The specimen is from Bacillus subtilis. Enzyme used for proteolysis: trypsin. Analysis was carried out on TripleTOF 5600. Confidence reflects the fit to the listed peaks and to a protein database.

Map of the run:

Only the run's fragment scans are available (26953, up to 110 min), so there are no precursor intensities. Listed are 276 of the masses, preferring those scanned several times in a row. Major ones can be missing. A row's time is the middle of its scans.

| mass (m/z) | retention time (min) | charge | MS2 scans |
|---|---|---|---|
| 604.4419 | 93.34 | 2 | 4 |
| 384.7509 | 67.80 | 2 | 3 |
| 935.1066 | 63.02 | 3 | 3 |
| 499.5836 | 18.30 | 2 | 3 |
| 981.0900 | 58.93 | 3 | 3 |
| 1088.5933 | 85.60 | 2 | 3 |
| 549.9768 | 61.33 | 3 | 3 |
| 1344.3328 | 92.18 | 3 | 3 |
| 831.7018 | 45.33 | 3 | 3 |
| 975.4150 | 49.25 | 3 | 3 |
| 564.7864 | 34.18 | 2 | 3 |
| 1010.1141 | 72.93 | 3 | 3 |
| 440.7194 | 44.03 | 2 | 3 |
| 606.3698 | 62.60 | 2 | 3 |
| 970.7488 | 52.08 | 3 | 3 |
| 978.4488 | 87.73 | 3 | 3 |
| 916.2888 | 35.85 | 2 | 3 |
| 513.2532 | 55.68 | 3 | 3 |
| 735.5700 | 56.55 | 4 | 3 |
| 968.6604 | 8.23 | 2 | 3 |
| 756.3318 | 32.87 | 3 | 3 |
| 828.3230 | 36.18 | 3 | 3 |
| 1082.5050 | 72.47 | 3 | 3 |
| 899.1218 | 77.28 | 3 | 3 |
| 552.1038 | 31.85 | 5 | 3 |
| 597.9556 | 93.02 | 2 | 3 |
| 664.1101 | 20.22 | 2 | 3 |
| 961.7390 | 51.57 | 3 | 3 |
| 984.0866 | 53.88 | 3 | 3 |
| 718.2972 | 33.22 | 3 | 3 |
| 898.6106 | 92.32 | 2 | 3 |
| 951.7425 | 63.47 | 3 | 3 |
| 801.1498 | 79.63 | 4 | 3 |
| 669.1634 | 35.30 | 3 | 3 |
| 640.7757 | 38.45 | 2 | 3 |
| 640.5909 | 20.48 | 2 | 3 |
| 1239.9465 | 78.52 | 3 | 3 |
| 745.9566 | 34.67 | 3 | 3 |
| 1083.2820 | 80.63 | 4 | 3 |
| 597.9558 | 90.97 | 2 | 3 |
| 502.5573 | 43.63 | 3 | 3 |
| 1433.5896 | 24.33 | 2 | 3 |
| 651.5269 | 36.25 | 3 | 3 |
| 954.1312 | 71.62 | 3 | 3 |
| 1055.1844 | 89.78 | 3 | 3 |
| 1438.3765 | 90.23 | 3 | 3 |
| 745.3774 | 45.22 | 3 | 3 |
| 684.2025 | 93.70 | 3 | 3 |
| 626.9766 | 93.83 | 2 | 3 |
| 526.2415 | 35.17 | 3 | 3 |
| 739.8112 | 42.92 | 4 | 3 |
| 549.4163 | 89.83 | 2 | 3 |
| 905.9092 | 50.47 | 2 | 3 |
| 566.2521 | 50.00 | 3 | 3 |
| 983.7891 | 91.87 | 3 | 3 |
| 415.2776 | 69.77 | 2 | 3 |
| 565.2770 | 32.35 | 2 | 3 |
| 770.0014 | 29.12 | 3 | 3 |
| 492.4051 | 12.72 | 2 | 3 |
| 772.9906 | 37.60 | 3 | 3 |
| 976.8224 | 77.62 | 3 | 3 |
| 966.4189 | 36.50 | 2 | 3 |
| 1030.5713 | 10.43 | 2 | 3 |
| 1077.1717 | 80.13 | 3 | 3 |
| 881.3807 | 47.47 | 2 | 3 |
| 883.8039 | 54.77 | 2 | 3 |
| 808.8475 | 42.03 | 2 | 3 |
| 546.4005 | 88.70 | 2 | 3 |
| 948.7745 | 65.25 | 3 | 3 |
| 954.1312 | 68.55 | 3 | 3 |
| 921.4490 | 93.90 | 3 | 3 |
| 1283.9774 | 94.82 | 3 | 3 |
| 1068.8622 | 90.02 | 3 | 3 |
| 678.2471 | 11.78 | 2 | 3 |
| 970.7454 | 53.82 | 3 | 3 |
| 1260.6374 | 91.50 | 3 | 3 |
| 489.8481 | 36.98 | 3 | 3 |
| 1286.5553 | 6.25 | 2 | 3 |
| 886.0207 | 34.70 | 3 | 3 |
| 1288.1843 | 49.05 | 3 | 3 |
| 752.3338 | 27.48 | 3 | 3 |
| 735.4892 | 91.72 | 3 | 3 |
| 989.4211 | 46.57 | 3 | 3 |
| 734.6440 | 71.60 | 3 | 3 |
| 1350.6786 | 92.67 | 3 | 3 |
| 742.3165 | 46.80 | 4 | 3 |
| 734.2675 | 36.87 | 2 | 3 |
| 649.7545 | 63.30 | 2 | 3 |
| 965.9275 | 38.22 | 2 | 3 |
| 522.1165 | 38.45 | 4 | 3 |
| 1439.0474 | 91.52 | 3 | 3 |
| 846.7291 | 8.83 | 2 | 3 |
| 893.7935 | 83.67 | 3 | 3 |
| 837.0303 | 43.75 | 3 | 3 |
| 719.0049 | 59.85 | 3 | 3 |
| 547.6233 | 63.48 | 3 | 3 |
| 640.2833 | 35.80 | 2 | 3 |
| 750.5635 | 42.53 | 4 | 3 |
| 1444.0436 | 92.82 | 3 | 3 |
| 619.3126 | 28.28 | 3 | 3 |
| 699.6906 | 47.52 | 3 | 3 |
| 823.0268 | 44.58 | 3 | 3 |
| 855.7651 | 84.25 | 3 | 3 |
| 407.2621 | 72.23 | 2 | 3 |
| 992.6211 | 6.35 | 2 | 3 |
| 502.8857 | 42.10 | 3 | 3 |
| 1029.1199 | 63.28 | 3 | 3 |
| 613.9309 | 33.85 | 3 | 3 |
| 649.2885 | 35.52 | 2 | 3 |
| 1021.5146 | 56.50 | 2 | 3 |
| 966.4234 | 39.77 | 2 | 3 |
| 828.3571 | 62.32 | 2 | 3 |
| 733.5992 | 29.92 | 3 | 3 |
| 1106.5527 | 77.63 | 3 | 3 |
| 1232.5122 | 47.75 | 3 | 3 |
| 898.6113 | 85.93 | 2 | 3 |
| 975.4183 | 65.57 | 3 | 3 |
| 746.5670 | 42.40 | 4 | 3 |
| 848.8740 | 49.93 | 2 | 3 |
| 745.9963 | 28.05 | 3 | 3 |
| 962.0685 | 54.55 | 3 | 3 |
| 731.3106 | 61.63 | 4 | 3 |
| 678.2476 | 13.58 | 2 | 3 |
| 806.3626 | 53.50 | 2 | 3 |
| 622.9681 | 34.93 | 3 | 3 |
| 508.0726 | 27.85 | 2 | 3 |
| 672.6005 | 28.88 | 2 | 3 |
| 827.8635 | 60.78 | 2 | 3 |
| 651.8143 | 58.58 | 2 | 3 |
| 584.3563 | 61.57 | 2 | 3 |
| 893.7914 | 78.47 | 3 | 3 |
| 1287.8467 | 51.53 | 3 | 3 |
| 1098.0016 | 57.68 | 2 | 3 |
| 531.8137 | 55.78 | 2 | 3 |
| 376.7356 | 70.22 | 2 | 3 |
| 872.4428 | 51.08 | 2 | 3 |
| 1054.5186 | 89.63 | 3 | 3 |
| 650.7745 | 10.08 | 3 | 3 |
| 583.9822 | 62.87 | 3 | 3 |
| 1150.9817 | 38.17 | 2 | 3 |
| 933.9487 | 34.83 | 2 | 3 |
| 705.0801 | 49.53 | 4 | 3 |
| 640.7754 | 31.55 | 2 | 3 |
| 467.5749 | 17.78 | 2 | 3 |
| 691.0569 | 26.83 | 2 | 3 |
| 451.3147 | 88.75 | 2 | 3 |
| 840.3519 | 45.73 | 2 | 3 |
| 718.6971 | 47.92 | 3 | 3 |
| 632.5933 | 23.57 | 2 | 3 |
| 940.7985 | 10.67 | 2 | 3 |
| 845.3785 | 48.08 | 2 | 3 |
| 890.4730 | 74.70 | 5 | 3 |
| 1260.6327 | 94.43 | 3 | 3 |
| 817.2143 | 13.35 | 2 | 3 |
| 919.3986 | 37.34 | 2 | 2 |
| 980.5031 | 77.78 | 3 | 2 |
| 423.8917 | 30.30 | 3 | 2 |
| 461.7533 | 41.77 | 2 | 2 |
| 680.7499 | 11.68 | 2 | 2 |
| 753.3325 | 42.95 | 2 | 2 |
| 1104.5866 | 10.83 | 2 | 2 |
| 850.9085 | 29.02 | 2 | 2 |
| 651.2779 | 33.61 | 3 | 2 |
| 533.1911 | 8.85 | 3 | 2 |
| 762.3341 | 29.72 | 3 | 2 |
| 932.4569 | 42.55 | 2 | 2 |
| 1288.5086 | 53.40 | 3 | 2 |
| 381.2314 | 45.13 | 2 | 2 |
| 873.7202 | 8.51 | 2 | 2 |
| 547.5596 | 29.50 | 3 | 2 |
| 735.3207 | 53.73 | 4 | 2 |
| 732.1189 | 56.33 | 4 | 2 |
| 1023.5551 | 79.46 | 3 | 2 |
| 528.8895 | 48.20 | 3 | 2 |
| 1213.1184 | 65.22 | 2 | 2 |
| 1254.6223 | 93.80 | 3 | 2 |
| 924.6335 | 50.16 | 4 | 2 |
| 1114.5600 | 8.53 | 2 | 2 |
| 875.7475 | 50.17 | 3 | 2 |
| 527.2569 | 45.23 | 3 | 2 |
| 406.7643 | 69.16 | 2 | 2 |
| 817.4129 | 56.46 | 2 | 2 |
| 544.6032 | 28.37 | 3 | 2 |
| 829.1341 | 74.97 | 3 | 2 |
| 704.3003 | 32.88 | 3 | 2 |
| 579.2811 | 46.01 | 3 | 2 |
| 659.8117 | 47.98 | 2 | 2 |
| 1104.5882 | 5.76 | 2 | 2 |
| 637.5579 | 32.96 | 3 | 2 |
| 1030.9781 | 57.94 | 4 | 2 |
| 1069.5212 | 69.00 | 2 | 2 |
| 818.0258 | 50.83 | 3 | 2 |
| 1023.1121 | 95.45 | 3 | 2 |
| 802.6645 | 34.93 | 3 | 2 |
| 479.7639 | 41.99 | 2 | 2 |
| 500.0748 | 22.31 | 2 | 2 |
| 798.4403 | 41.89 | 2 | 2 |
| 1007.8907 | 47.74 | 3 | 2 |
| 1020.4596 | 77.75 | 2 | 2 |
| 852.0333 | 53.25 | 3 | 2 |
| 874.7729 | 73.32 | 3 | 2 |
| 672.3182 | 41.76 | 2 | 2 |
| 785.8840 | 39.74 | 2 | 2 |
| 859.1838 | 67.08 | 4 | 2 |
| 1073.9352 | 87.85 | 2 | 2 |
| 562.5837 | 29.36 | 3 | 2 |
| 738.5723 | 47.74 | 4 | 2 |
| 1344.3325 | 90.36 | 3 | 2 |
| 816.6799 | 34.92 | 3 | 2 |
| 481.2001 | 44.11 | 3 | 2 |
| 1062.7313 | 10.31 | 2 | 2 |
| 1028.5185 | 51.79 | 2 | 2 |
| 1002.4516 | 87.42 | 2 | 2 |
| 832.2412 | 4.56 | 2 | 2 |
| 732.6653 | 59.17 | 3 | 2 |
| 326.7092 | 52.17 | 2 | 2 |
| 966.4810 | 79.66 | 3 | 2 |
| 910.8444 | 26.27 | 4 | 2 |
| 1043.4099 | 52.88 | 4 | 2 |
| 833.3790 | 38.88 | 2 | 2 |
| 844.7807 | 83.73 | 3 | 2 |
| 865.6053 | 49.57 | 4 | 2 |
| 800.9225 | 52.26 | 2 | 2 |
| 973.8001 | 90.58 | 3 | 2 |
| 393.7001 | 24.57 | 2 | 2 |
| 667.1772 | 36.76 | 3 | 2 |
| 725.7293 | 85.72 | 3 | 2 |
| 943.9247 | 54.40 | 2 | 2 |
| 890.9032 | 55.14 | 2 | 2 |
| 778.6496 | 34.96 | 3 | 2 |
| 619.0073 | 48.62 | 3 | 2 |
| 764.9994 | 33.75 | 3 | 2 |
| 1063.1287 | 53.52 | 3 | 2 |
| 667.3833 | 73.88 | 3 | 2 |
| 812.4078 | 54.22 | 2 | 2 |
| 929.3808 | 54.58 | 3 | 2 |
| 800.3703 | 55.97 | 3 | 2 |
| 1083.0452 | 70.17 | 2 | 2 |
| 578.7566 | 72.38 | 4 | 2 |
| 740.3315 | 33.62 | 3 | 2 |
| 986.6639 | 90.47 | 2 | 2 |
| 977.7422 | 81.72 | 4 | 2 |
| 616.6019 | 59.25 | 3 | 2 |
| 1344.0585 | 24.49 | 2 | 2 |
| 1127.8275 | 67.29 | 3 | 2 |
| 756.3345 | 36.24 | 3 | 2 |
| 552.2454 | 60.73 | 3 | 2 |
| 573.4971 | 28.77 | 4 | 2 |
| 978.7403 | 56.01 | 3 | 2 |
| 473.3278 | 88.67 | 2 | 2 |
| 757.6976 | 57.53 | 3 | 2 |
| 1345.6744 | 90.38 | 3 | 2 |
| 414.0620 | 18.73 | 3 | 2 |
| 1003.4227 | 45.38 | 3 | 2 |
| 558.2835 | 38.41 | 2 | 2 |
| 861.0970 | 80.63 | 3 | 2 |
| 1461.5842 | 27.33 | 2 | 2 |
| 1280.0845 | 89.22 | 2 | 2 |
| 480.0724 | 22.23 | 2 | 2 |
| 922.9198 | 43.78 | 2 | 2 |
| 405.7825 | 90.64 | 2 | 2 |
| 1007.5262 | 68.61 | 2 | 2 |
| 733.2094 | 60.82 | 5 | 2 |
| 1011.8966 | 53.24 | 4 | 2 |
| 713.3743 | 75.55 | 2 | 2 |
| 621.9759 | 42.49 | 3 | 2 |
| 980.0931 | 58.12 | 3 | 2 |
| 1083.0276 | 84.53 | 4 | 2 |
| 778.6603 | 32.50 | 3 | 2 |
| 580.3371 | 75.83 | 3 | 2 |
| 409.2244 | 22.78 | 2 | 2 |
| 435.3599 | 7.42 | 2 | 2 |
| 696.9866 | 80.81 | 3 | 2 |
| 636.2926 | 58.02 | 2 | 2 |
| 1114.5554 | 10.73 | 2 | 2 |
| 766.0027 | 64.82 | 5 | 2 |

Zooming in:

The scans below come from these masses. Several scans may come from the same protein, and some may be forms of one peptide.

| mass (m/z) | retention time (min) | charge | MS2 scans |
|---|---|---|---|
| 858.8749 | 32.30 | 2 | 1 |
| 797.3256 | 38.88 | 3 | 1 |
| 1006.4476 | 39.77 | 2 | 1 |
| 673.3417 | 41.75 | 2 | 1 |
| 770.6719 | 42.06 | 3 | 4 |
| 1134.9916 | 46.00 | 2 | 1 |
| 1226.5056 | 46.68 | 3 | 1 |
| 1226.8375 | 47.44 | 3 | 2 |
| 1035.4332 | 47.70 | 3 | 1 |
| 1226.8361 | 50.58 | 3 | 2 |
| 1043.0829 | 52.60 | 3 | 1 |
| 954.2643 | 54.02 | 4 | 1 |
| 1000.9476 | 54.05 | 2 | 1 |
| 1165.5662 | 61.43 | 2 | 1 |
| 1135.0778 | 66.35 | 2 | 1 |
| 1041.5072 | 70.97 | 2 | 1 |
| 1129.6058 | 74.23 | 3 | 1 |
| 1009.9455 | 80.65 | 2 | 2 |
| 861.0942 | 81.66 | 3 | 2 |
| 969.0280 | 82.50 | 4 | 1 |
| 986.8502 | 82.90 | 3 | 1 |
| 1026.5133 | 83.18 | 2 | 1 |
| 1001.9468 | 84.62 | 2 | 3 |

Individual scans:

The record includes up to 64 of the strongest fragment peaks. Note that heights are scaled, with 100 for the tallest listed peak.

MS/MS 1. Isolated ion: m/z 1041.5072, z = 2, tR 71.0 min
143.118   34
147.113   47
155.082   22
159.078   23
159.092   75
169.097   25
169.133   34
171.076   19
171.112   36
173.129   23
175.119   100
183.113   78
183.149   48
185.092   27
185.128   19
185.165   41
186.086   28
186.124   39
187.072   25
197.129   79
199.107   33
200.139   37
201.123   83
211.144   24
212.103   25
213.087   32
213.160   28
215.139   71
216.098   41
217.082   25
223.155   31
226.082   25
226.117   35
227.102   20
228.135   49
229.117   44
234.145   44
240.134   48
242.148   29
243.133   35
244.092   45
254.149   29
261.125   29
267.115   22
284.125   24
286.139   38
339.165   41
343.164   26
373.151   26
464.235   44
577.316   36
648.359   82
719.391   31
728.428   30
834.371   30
Sequences that fit:
1. GAVADEFGWTTEVAALTESK [90%]
Annotation: 648.36 y6; 159.09 immonium W; 228.14 b3; 147.11 y1; 234.15 y2; 464.24 y4; 286.14 internal-VAD; 200.14 a3; 577.32 y5; 719.39 y7; 242.15 internal-AVA

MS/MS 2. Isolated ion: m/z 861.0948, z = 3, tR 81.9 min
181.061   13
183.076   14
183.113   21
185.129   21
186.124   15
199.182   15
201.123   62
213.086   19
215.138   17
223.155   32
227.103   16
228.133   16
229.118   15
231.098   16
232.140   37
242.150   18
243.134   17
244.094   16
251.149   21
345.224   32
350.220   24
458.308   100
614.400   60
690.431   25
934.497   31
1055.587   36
Sequences that fit:
1. HIVLNLEDLSFM(+15.99)DSS(+79.97)GLGVILGR [45%]
2. HIVLNLEDLSFM(+15.99)DS(+79.97)SGLGVILGR [45%]
Positional isomers that this scan does not fully resolve.
Annotation for the leading candidate: 458.31 y4; 201.12 internal-LS; 614.40 y6; 232.14 y2; 1055.59 y11-H3PO4; 345.22 y3; 223.16 a2; 934.50 b8; 690.43 b6; 350.22 b3; 251.15 b2; 183.11 internal-LS-H2O; 243.13 internal-LE; 215.14 internal-LE-CO; 228.13 internal-LN; 229.12 internal-DL

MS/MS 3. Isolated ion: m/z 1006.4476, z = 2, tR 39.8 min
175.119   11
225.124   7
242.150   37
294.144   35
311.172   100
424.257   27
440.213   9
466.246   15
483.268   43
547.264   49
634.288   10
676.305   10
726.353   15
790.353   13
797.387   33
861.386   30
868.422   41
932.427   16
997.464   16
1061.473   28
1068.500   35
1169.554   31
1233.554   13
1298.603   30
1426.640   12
Sequences that fit:
1. LQS(+79.97)LQETAEAANEPM(+15.99)QR [95%]
Annotation: 311.17 b3-H3PO4; 547.26 y4; 483.27 y4-CH4SO; 242.15 b2; 797.39 y7-CH4SO; 1169.55 y11-CH4SO; 861.39 y7; 1298.60 y12-CH4SO; 1061.47 y9; 424.26 b4-H3PO4; 932.43 y8; 726.35 y6-CH4SO; 790.35 y6; 1233.55 y11; 175.12 y1; 676.31 y5; 225.12 b2-NH3

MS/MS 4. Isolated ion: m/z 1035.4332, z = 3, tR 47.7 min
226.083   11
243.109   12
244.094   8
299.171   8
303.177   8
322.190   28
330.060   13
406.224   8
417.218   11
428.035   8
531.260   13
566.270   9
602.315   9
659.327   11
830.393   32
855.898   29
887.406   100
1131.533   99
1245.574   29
Sequences that fit:
1. GYNEGNSGGGQYFGGGQNDNPFGGNQNNQR [90%]
Annotation: 887.41 y8; 1131.53 y10; 830.39 y7; 1245.57 y11; 531.26 y4; 243.11 internal-QN; 659.33 y5; 417.22 y3; 226.08 internal-NE-H2O; 566.27 y10(2+); 303.18 y2; 244.09 internal-NE

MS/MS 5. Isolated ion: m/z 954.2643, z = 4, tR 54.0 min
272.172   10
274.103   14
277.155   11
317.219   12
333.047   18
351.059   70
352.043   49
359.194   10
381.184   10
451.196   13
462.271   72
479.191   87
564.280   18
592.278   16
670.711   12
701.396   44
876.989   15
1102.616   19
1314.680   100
Sequences that fit: unknown

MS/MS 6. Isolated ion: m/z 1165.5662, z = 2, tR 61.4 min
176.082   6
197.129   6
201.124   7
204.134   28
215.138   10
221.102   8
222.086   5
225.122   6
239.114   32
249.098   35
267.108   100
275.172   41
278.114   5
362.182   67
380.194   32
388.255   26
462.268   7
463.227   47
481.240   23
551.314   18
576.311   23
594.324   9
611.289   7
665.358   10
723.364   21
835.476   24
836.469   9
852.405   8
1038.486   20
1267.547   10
Sequences that fit:
1. HELTIEEADNDLDGLNYLAGK [99%]
Annotation: 267.11 b2; 362.18 b3-H2O; 463.23 b4-H2O; 275.17 y3; 249.10 b2-H2O; 239.11 a2; 380.19 b3; 204.13 y2; 388.26 y4; 835.48 y8; 481.24 b4; 576.31 b5-H2O; 723.36 b6; 1038.49 b9; 551.31 y5; 215.14 internal-LT; 665.36 y6; 1267.55 b11; 594.32 b5; 852.41 b7; 197.13 internal-LT-H2O; 278.11 internal-NY

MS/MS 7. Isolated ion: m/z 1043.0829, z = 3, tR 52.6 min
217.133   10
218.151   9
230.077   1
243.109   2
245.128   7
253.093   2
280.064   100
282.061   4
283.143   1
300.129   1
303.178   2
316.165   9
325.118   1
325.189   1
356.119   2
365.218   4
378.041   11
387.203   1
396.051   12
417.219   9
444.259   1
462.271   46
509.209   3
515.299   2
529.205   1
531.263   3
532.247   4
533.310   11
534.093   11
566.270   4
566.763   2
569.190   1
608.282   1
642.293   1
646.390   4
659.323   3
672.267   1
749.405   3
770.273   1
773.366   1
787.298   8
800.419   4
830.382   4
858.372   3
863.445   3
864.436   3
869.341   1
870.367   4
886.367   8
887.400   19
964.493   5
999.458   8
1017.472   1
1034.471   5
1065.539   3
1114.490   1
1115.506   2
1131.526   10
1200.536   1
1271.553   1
Compared with scan 4, the neutral mass is about 22.95 Da heavier. Shared peaks include scan 4's y2, y3, y4, y5, y7, y8, y10 and y10(2+).
Sequences that fit:
1. YNEGNS(+79.97)GGGQYFGGGQNDNPFGGNQNNQR [50%]
2. YNEGNSGGGQY(+79.97)FGGGQNDNPFGGNQNNQR [40%]
Positional isomers that this scan does not fully resolve.
Annotation for the leading candidate: 887.40 y8; 1131.53 y10; 417.22 y3; 1034.47 y9; 870.37 y8-NH3; 830.38 y7; 566.27 y10(2+); 531.26 y4; 659.32 y5; 303.18 y2; 773.37 y6; 642.29 y5-NH3; 1114.49 y10-NH3

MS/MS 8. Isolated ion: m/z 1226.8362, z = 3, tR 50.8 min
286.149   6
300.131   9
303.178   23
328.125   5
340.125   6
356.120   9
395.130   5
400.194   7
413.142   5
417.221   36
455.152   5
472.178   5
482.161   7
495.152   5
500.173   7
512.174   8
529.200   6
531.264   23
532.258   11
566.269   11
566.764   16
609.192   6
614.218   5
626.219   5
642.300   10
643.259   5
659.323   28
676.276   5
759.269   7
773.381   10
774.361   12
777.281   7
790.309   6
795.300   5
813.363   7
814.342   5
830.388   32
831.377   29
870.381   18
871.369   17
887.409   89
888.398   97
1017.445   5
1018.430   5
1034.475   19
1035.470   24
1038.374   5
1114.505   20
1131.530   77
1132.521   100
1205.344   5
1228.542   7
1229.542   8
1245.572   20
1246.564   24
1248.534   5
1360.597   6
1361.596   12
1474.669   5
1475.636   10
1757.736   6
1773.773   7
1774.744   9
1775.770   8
Sequences that fit:
1. NGGGSGSGGYNEGNSGGGQYFGGGQNDNPFGGN(+0.98)QNNQR [50%]
2. N(+0.98)GGGSGSGGYNEGNSGGGQYFGGGQNDNPFGGNQNNQR [35%]
Positional isomers that this scan does not fully resolve.
Annotation for the leading candidate: 1132.52 y10; 888.40 y8; 417.22 y3; 831.38 y7; 659.32 y5; 1035.47 y9; 1246.56 y11; 303.18 y2; 531.26 y4; 871.37 y8-NH3; 566.76 y10(2+); 1361.60 y12; 774.36 y6; 642.30 y5-NH3; 1475.64 y13; 300.13 internal-GQN; 356.12 b5-NH3; 1774.74 y17; 1229.54 y11-NH3; 777.28 b10-NH3; 500.17 b7-NH3; 400.19 y3-NH3; 1757.74 y17-NH3; 286.15 y2-NH3; 413.14 b6-NH3; 814.34 y7-NH3; 614.22 b9-NH3; 1018.43 y9-NH3

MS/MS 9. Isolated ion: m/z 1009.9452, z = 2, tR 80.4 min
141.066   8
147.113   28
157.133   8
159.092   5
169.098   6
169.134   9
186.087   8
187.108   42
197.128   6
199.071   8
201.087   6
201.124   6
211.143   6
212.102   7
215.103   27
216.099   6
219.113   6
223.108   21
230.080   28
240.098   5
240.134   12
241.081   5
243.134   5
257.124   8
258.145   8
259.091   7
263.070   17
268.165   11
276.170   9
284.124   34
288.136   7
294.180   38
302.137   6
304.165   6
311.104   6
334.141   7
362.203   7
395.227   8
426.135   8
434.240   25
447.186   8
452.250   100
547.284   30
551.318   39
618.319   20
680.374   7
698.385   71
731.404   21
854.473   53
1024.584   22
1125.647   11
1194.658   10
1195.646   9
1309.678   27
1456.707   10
Sequences that fit:
1. DVSYM(+15.99)DS(+79.97)TGLGVFVGTFK [80%]
2. DVSYM(+15.99)DST(+79.97)GLGVFVGTFK [15%]
Positional isomers that this scan does not fully resolve.
Annotation for the leading candidate: 452.25 y4; 698.39 y6; 854.47 y8; 187.11 a2; 551.32 y5; 294.18 y2; 284.12 b3-H2O; 147.11 y1; 1309.68 y13-H3PO4; 215.10 b2; 434.24 y4-H2O; 1024.58 y10; 263.07 internal-M(+15.99)D; 240.13 internal-VGT-H2O; 1125.65 y11; 1194.66 y12-H3PO4; 1456.71 y14-H3PO4; 276.17 y2-H2O; 395.23 y3; 447.19 b4-H2O; 426.14 internal-YM(+15.99)D; 258.15 internal-VGT; 680.37 y6-H2O; 302.14 b3; 311.10 internal-YM(+15.99); 304.17 internal-GVF

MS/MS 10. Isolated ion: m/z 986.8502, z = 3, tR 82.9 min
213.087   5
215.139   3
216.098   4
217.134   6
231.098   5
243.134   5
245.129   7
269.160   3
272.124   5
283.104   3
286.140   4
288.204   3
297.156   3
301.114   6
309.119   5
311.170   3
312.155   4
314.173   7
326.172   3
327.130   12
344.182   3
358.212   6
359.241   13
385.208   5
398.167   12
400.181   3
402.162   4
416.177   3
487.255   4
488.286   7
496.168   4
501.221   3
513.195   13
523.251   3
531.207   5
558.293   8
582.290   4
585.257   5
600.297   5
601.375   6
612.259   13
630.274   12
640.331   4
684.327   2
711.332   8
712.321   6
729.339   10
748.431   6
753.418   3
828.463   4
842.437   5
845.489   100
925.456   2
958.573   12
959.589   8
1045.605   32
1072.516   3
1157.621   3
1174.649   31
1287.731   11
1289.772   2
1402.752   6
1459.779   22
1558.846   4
Sequences that fit:
1. ETNADVVITEIGGTVGDIESLPFLEAIR [99%]
Annotation: 845.49 y7; 1045.61 y9; 1174.65 y10; 1459.78 y13; 359.24 y3; 513.20 b5-H2O; 612.26 b6-H2O; 958.57 y8; 630.27 b6; 398.17 b4-H2O; 327.13 b3-H2O; 1287.73 y11; 729.34 b7; 711.33 b7-H2O; 558.29 internal-PFLEA; 314.17 internal-DVV; 245.13 internal-PF; 488.29 y4; 712.32 b7-NH3; 1402.75 y12; 301.11 internal-NAD; 217.13 internal-PF-CO; 748.43 y6; 358.21 internal-LPF; 531.21 b5; 243.13 internal-EI; 272.12 internal-VGD; 385.21 internal-ADVV; 213.09 b2-H2O; 231.10 b2; 402.16 internal-TNAD; 1558.85 y14; 487.26 internal-PFLE; 216.10 internal-TN; 828.46 y7-NH3; 286.14 internal-ADV; 400.18 internal-NADV; 416.18 b4; 1072.52 b10; 215.14 internal-IT; 288.20 y2; 344.18 internal-ITE; 326.17 internal-ITE-H2O; 1157.62 y10-NH3; 925.46 b9-H2O

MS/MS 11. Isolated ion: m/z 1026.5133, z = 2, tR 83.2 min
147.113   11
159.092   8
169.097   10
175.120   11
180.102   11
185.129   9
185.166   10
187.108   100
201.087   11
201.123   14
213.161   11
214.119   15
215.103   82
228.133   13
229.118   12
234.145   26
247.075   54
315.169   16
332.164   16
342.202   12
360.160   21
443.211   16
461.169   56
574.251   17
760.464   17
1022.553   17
Sequences that fit:
1. DVMDLLEDVDFSINVISK [90%]
Annotation: 187.11 a2; 215.10 b2; 461.17 b4; 247.08 internal-MD; 234.15 y2; 360.16 internal-MDL; 1022.55 y9; 574.25 b5; 760.46 y7; 315.17 internal-SIN; 214.12 internal-NV; 201.12 internal-SI; 228.13 internal-IN; 342.20 internal-DLL; 229.12 internal-DL; 147.11 y1; 213.16 internal-VI; 185.17 internal-VI-CO

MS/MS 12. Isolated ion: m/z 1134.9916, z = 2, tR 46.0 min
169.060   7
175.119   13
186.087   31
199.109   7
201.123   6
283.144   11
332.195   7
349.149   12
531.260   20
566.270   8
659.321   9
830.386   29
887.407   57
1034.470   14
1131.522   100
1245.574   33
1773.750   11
Relative to scan 4, the neutral mass is about 835.31 Da lighter. Recurring here: that scan's y4, y5, y7, y8, y10, y10(2+) and y11.
Sequences that fit:
1. GQYFGGGQNDNPFGGNQNNQR [99%]
Annotation: 1131.52 y10; 887.41 y8; 1245.57 y11; 186.09 b2; 830.39 y7; 531.26 y4; 1034.47 y9; 175.12 y1; 349.15 b3; 1773.75 y17; 659.32 y5; 566.27 y10(2+); 169.06 b2-NH3

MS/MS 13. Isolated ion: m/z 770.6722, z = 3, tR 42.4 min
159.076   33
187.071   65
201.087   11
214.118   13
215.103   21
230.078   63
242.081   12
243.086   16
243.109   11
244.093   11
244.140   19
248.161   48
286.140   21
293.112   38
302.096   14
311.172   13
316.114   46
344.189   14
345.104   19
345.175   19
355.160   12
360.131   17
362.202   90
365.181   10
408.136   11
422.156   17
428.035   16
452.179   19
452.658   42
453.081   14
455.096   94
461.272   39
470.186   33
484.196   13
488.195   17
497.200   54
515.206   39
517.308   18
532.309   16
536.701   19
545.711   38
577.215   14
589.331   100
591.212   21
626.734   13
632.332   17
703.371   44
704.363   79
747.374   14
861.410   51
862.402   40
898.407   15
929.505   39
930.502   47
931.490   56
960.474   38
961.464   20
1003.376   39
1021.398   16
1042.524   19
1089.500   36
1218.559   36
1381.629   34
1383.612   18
Sequences that fit:
1. ADDNVVDAEYEEVNDDQNKK [99%]
Annotation: 187.07 b2; 497.20 b5-H2O; 861.41 y7; 316.11 internal-DAE; 515.21 b5; 960.47 y8; 1218.56 y10; 1089.50 y9; 1381.63 y11; 159.08 a2; 286.14 internal-VDA; 345.10 internal-DDN; 517.31 y4; 422.16 internal-EYE; 632.33 y5; 898.41 y15(2+); 302.10 b3; 747.37 y6; 365.18 y6-H2O(2+)

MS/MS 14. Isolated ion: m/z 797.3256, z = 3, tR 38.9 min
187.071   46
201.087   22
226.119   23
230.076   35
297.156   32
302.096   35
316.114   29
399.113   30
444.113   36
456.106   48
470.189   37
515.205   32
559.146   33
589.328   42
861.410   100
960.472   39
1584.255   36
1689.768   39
Relative to scan 13, the neutral mass is about 79.96 Da heavier. Shared peaks include scan 13's b2, b3, b5, y7 and y8.
Sequences that fit:
1. ADDNVVDAEY(+79.97)EEVNDDQNKK [90%]
Annotation: 861.41 y7; 187.07 b2; 960.47 y8; 444.11 internal-AEY(+79.97); 302.10 b3; 230.08 internal-DN; 559.15 internal-DAEY(+79.97); 515.21 b5; 399.11 b4-NH3; 316.11 internal-DAE; 201.09 internal-AE

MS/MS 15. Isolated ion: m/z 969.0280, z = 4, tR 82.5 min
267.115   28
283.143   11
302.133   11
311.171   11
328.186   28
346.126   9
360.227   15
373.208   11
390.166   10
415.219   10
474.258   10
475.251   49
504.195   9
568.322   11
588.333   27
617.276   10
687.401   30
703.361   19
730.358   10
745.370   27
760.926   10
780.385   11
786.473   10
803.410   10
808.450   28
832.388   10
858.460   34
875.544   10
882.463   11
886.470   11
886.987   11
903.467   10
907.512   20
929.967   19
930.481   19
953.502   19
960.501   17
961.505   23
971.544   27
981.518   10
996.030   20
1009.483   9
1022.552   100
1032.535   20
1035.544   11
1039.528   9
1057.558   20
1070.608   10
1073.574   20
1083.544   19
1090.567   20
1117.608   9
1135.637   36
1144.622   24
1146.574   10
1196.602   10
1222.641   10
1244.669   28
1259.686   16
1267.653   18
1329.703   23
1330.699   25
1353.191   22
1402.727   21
Sequences that fit:
1. IKSDSDVLLVVGIGGSYLGARAAIEALNHAFYNTLPK [90%]
Annotation: 858.46 b8; 971.54 b9; 745.37 b7; 1090.57 y9; 953.50 y8; 1267.65 y24(2+); 882.46 y7; 886.99 y16(2+); 1070.61 b10

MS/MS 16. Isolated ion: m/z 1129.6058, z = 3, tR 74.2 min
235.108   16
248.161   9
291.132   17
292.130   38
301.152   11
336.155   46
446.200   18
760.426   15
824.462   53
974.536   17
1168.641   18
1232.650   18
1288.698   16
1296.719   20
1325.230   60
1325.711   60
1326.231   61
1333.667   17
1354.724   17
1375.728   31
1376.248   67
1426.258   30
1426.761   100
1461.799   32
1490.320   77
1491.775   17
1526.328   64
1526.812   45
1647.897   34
Sequences that fit:
1. TAYAGATTGQQLLYALDEQVRRYEVAGLVTK at M+1 [85%]
Annotation: 1426.76 y25(2+) 13C; 1490.32 y27(2+); 1325.23 y23(2+); 824.46 y14(2+); 336.16 b3; 292.13 internal-YAG; 1647.90 y14; 1461.80 y26(2+); 1375.73 y24(2+); 1426.26 y25(2+); 1296.72 y22(2+); 1168.64 y20(2+); 446.20 b5-H2O; 235.11 internal-AY; 301.15 internal-AGAT; 248.16 y2

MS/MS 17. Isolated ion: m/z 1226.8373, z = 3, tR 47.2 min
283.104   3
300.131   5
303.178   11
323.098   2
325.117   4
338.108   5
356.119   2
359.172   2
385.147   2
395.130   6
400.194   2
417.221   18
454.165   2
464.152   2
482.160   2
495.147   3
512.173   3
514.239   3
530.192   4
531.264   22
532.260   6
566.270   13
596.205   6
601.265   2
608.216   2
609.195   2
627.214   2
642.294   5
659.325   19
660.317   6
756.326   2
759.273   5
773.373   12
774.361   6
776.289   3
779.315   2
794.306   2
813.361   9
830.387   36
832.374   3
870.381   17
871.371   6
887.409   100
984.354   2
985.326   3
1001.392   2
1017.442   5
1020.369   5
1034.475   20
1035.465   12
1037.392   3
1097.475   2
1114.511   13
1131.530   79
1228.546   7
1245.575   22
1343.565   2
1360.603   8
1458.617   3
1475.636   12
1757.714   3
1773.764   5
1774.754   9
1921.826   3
Against scan 4, this peptide measures about 574.21 Da heavier. Recurring here: scan 4's y3, y4, y5, y7, y8, y10, y10(2+) and y11.
Sequences that fit:
1. NGGGSGSGGYNEGNSGGGQYFGGGQN(+0.98)DNPFGGNQNNQR [90%]
Annotation: 887.41 y8; 1131.53 y10; 830.39 y7; 1245.58 y11; 531.26 y4; 1034.48 y9; 659.33 y5; 417.22 y3; 870.38 y8-NH3; 566.27 y10(2+); 1114.51 y10-NH3; 773.37 y6; 1475.64 y13; 303.18 y2; 1774.75 y17; 813.36 y7-NH3; 1360.60 y12; 1228.55 y11-NH3; 642.29 y5-NH3; 300.13 internal-GNQ; 1020.37 b12-NH3; 1017.44 y9-NH3; 1037.39 b12; 514.24 y4-NH3; 776.29 b10-H2O; 1921.83 y18; 1757.71 y17-NH3; 1343.57 y12-NH3; 356.12 b5-NH3; 400.19 y3-NH3; 794.31 b10; 359.17 internal-NPF

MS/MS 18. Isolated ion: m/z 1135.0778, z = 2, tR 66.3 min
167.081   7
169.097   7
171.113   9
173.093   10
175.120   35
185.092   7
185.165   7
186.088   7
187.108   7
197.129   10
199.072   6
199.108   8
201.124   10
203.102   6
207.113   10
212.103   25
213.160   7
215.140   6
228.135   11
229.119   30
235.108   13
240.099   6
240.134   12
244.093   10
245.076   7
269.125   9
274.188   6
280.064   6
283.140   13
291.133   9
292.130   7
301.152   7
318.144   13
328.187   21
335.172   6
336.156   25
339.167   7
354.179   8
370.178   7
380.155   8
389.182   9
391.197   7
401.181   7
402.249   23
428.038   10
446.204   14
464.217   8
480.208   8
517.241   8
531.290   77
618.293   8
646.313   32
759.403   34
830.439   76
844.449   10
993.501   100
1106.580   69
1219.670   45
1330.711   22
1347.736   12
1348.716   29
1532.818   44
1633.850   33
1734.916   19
Sequences that fit:
1. TAYAGATTGQQLLYALDEQVR [99%]
Annotation: 993.50 y8; 531.29 y4; 830.44 y7; 1106.58 y9; 1219.67 y10; 1532.82 y13; 175.12 y1; 759.40 y6; 1633.85 y14; 646.31 y5; 229.12 internal-LD; 336.16 b3; 402.25 y3; 1330.71 y11-NH3; 1734.92 y15; 446.20 b5-H2O; 318.14 b3-H2O; 235.11 internal-AY; 1347.74 y11; 228.14 internal-QV; 207.11 internal-AY-CO; 173.09 b2; 201.12 internal-LD-CO; 389.18 b4-H2O; 517.24 b6-H2O; 618.29 b7-H2O; 464.22 b5; 185.09 internal-TT-H2O; 292.13 internal-YAG; 301.15 internal-AGAT; 245.08 internal-DE; 186.09 internal-GQ; 274.19 y2; 203.10 internal-TT

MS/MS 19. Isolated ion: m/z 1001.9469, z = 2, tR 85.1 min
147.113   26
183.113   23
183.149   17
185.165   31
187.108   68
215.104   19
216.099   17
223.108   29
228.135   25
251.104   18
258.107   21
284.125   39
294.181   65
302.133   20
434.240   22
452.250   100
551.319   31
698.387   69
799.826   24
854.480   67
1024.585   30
Sequences that fit:
1. DVSYMDS(+79.97)TGLGVFVGTFK [65%]
2. DVSYMDST(+79.97)GLGVFVGTFK [20%]
3. DVSY(+79.97)MDSTGLGVFVGTFK [5%]
Positional isomers that this scan does not fully resolve.
Annotation for the leading candidate: 452.25 y4; 698.39 y6; 187.11 a2; 854.48 y8; 294.18 y2; 284.13 b3-H2O; 551.32 y5; 1024.59 y10; 223.11 internal-SY-CO; 147.11 y1; 228.14 internal-GLG; 434.24 y4-H2O; 302.13 b3; 215.10 b2; 251.10 internal-SY

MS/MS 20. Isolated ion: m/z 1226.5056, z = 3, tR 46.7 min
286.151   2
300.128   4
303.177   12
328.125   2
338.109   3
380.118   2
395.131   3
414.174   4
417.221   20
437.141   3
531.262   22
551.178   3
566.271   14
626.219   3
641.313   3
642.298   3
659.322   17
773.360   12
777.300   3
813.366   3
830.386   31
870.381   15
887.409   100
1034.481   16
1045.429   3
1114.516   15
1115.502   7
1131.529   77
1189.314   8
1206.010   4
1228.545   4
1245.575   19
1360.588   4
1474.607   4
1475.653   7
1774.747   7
Compared with scan 17, this peptide measures about 1.00 Da lighter. Shared peaks include scan 17's y6, y7, y8, y9, y10, y10(2+), y11 and y12.
Sequences that fit:
1. NGGGSGSGGYNEGNSGGGQYFGGGQNDNPFGGNQNNQR [90%]
Annotation: 887.41 y8; 1131.53 y10; 830.39 y7; 531.26 y4; 417.22 y3; 1245.58 y11; 659.32 y5; 1034.48 y9; 870.38 y8-NH3; 1114.52 y10-NH3; 566.27 y10(2+); 303.18 y2; 773.36 y6; 1228.55 y11-NH3; 1360.59 y12; 414.17 internal-GNQN; 300.13 internal-GQN; 642.30 y5-NH3; 813.37 y7-NH3; 286.15 y2-NH3

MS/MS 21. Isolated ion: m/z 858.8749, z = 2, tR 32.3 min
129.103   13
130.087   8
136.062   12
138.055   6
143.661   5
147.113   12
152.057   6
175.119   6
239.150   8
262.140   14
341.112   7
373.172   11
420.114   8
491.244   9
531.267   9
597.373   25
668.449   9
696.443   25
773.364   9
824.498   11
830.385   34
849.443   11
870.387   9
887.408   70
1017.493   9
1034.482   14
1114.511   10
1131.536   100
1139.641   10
Relative to scan 12, this peptide measures about 552.23 Da lighter. The peaks in common include scan 12's y1, y4, y7, y8, y9 and y10.
Sequences that fit:
1. GGQNDNPFGGNQNNQR [90%]
Annotation: 1131.54 y10; 887.41 y8; 830.39 y7; 1034.48 y9; 1114.51 y10-NH3; 773.36 y6; 870.39 y8-NH3; 531.27 y4; 175.12 y1

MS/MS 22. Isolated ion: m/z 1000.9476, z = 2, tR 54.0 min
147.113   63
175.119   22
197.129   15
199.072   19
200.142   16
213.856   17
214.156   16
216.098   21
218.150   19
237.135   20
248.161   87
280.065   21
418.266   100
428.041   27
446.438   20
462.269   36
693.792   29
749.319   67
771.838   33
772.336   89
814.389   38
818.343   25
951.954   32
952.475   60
Sequences that fit: unidentified

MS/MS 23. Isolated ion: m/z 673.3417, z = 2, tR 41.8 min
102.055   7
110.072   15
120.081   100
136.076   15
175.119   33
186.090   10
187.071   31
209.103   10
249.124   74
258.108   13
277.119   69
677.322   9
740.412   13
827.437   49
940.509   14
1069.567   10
Sequences that fit:
1. FEELSSHLVER [99%]
Annotation: 120.08 immonium F; 249.12 a2; 277.12 b2; 827.44 y7; 175.12 y1; 110.07 immonium H; 740.41 y6; 1069.57 y9; 102.06 immonium E

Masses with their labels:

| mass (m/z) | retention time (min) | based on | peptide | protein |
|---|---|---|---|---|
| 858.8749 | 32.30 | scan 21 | GGQNDNPFGGNQNNQR | ssbA |
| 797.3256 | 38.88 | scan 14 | ADDNVVDAEY(+79.97)EEVNDDQNKK | dnaK |
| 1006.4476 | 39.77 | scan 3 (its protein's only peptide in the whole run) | LQS(+79.97)LQETAEAANEPM(+15.99)QR | ykuJ (rests on one peptide) |
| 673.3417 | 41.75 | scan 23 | FEELSSHLVER | dnaK |
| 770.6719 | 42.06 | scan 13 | ADDNVVDAEYEEVNDDQNKK | dnaK |
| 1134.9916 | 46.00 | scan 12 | GQYFGGGQNDNPFGGNQNNQR | ssbA |
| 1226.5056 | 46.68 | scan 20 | NGGGSGSGGYNEGNSGGGQYFGGGQNDNPFGGNQNNQR | ssbA |
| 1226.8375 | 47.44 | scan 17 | NGGGSGSGGYNEGNSGGGQYFGGGQN(+0.98)DNPFGGNQNNQR | ssbA |
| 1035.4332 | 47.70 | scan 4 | GYNEGNSGGGQYFGGGQNDNPFGGNQNNQR | ssbA |
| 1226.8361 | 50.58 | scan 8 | NGGGSGSGGYNEGNSGGGQYFGGGQNDNPFGGN(+0.98)QNNQR (site uncertain) | ssbA |
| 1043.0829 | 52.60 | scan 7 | YNEGNS(+79.97)GGGQYFGGGQNDNPFGGNQNNQR (site uncertain) | ssbA |
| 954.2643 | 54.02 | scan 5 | not assigned | - |
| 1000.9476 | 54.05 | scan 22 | not assigned | - |
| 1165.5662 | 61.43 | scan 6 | HELTIEEADNDLDGLNYLAGK | pgi |
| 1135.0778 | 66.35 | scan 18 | TAYAGATTGQQLLYALDEQVR | sdhA |
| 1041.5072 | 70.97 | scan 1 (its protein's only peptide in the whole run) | GAVADEFGWTTEVAALTESK | ilvK (rests on one peptide) |
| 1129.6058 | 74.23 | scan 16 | TAYAGATTGQQLLYALDEQVRRYEVAGLVTK at M+1 | sdhA |
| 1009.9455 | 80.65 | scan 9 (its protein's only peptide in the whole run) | DVSYM(+15.99)DS(+79.97)TGLGVFVGTFK (site uncertain) | rsbV (rests on one peptide) |
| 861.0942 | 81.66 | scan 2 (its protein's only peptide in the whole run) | HIVLNLEDLSFM(+15.99)DSS(+79.97)GLGVILGR (site uncertain) | spoIIAA (rests on one peptide) |
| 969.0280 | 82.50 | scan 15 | IKSDSDVLLVVGIGGSYLGARAAIEALNHAFYNTLPK | pgi |
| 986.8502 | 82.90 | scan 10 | ETNADVVITEIGGTVGDIESLPFLEAIR | pyrG |
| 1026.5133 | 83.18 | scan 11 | DVMDLLEDVDFSINVISK | pgi |
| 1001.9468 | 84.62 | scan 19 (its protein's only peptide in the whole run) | DVSYMDS(+79.97)TGLGVFVGTFK (site uncertain) | rsbV (rests on one peptide) |

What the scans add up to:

- Scans 4, 7, 8, 12, 17, 20 and 21: 5 peptides of Single-stranded DNA-binding protein A (ssbA, P37455). These scans cover residues 107-144 of its 172 residues.
- Scans 6, 11 and 15: 3 peptides of Glucose-6-phosphate isomerase (pgi, P80860). These scans cover residues 69-105, 127-144 and 336-356 of its 450 residues.
- Scans 13, 14 and 23: 2 peptides of Chaperone protein DnaK (dnaK, P17820). These scans cover residues 275-285 and 592-611 of its 611 residues.
- Scans 16 and 18: 2 peptides of Succinate dehydrogenase flavoprotein subunit (sdhA, P08065). These scans cover residues 124-154 of its 586 residues.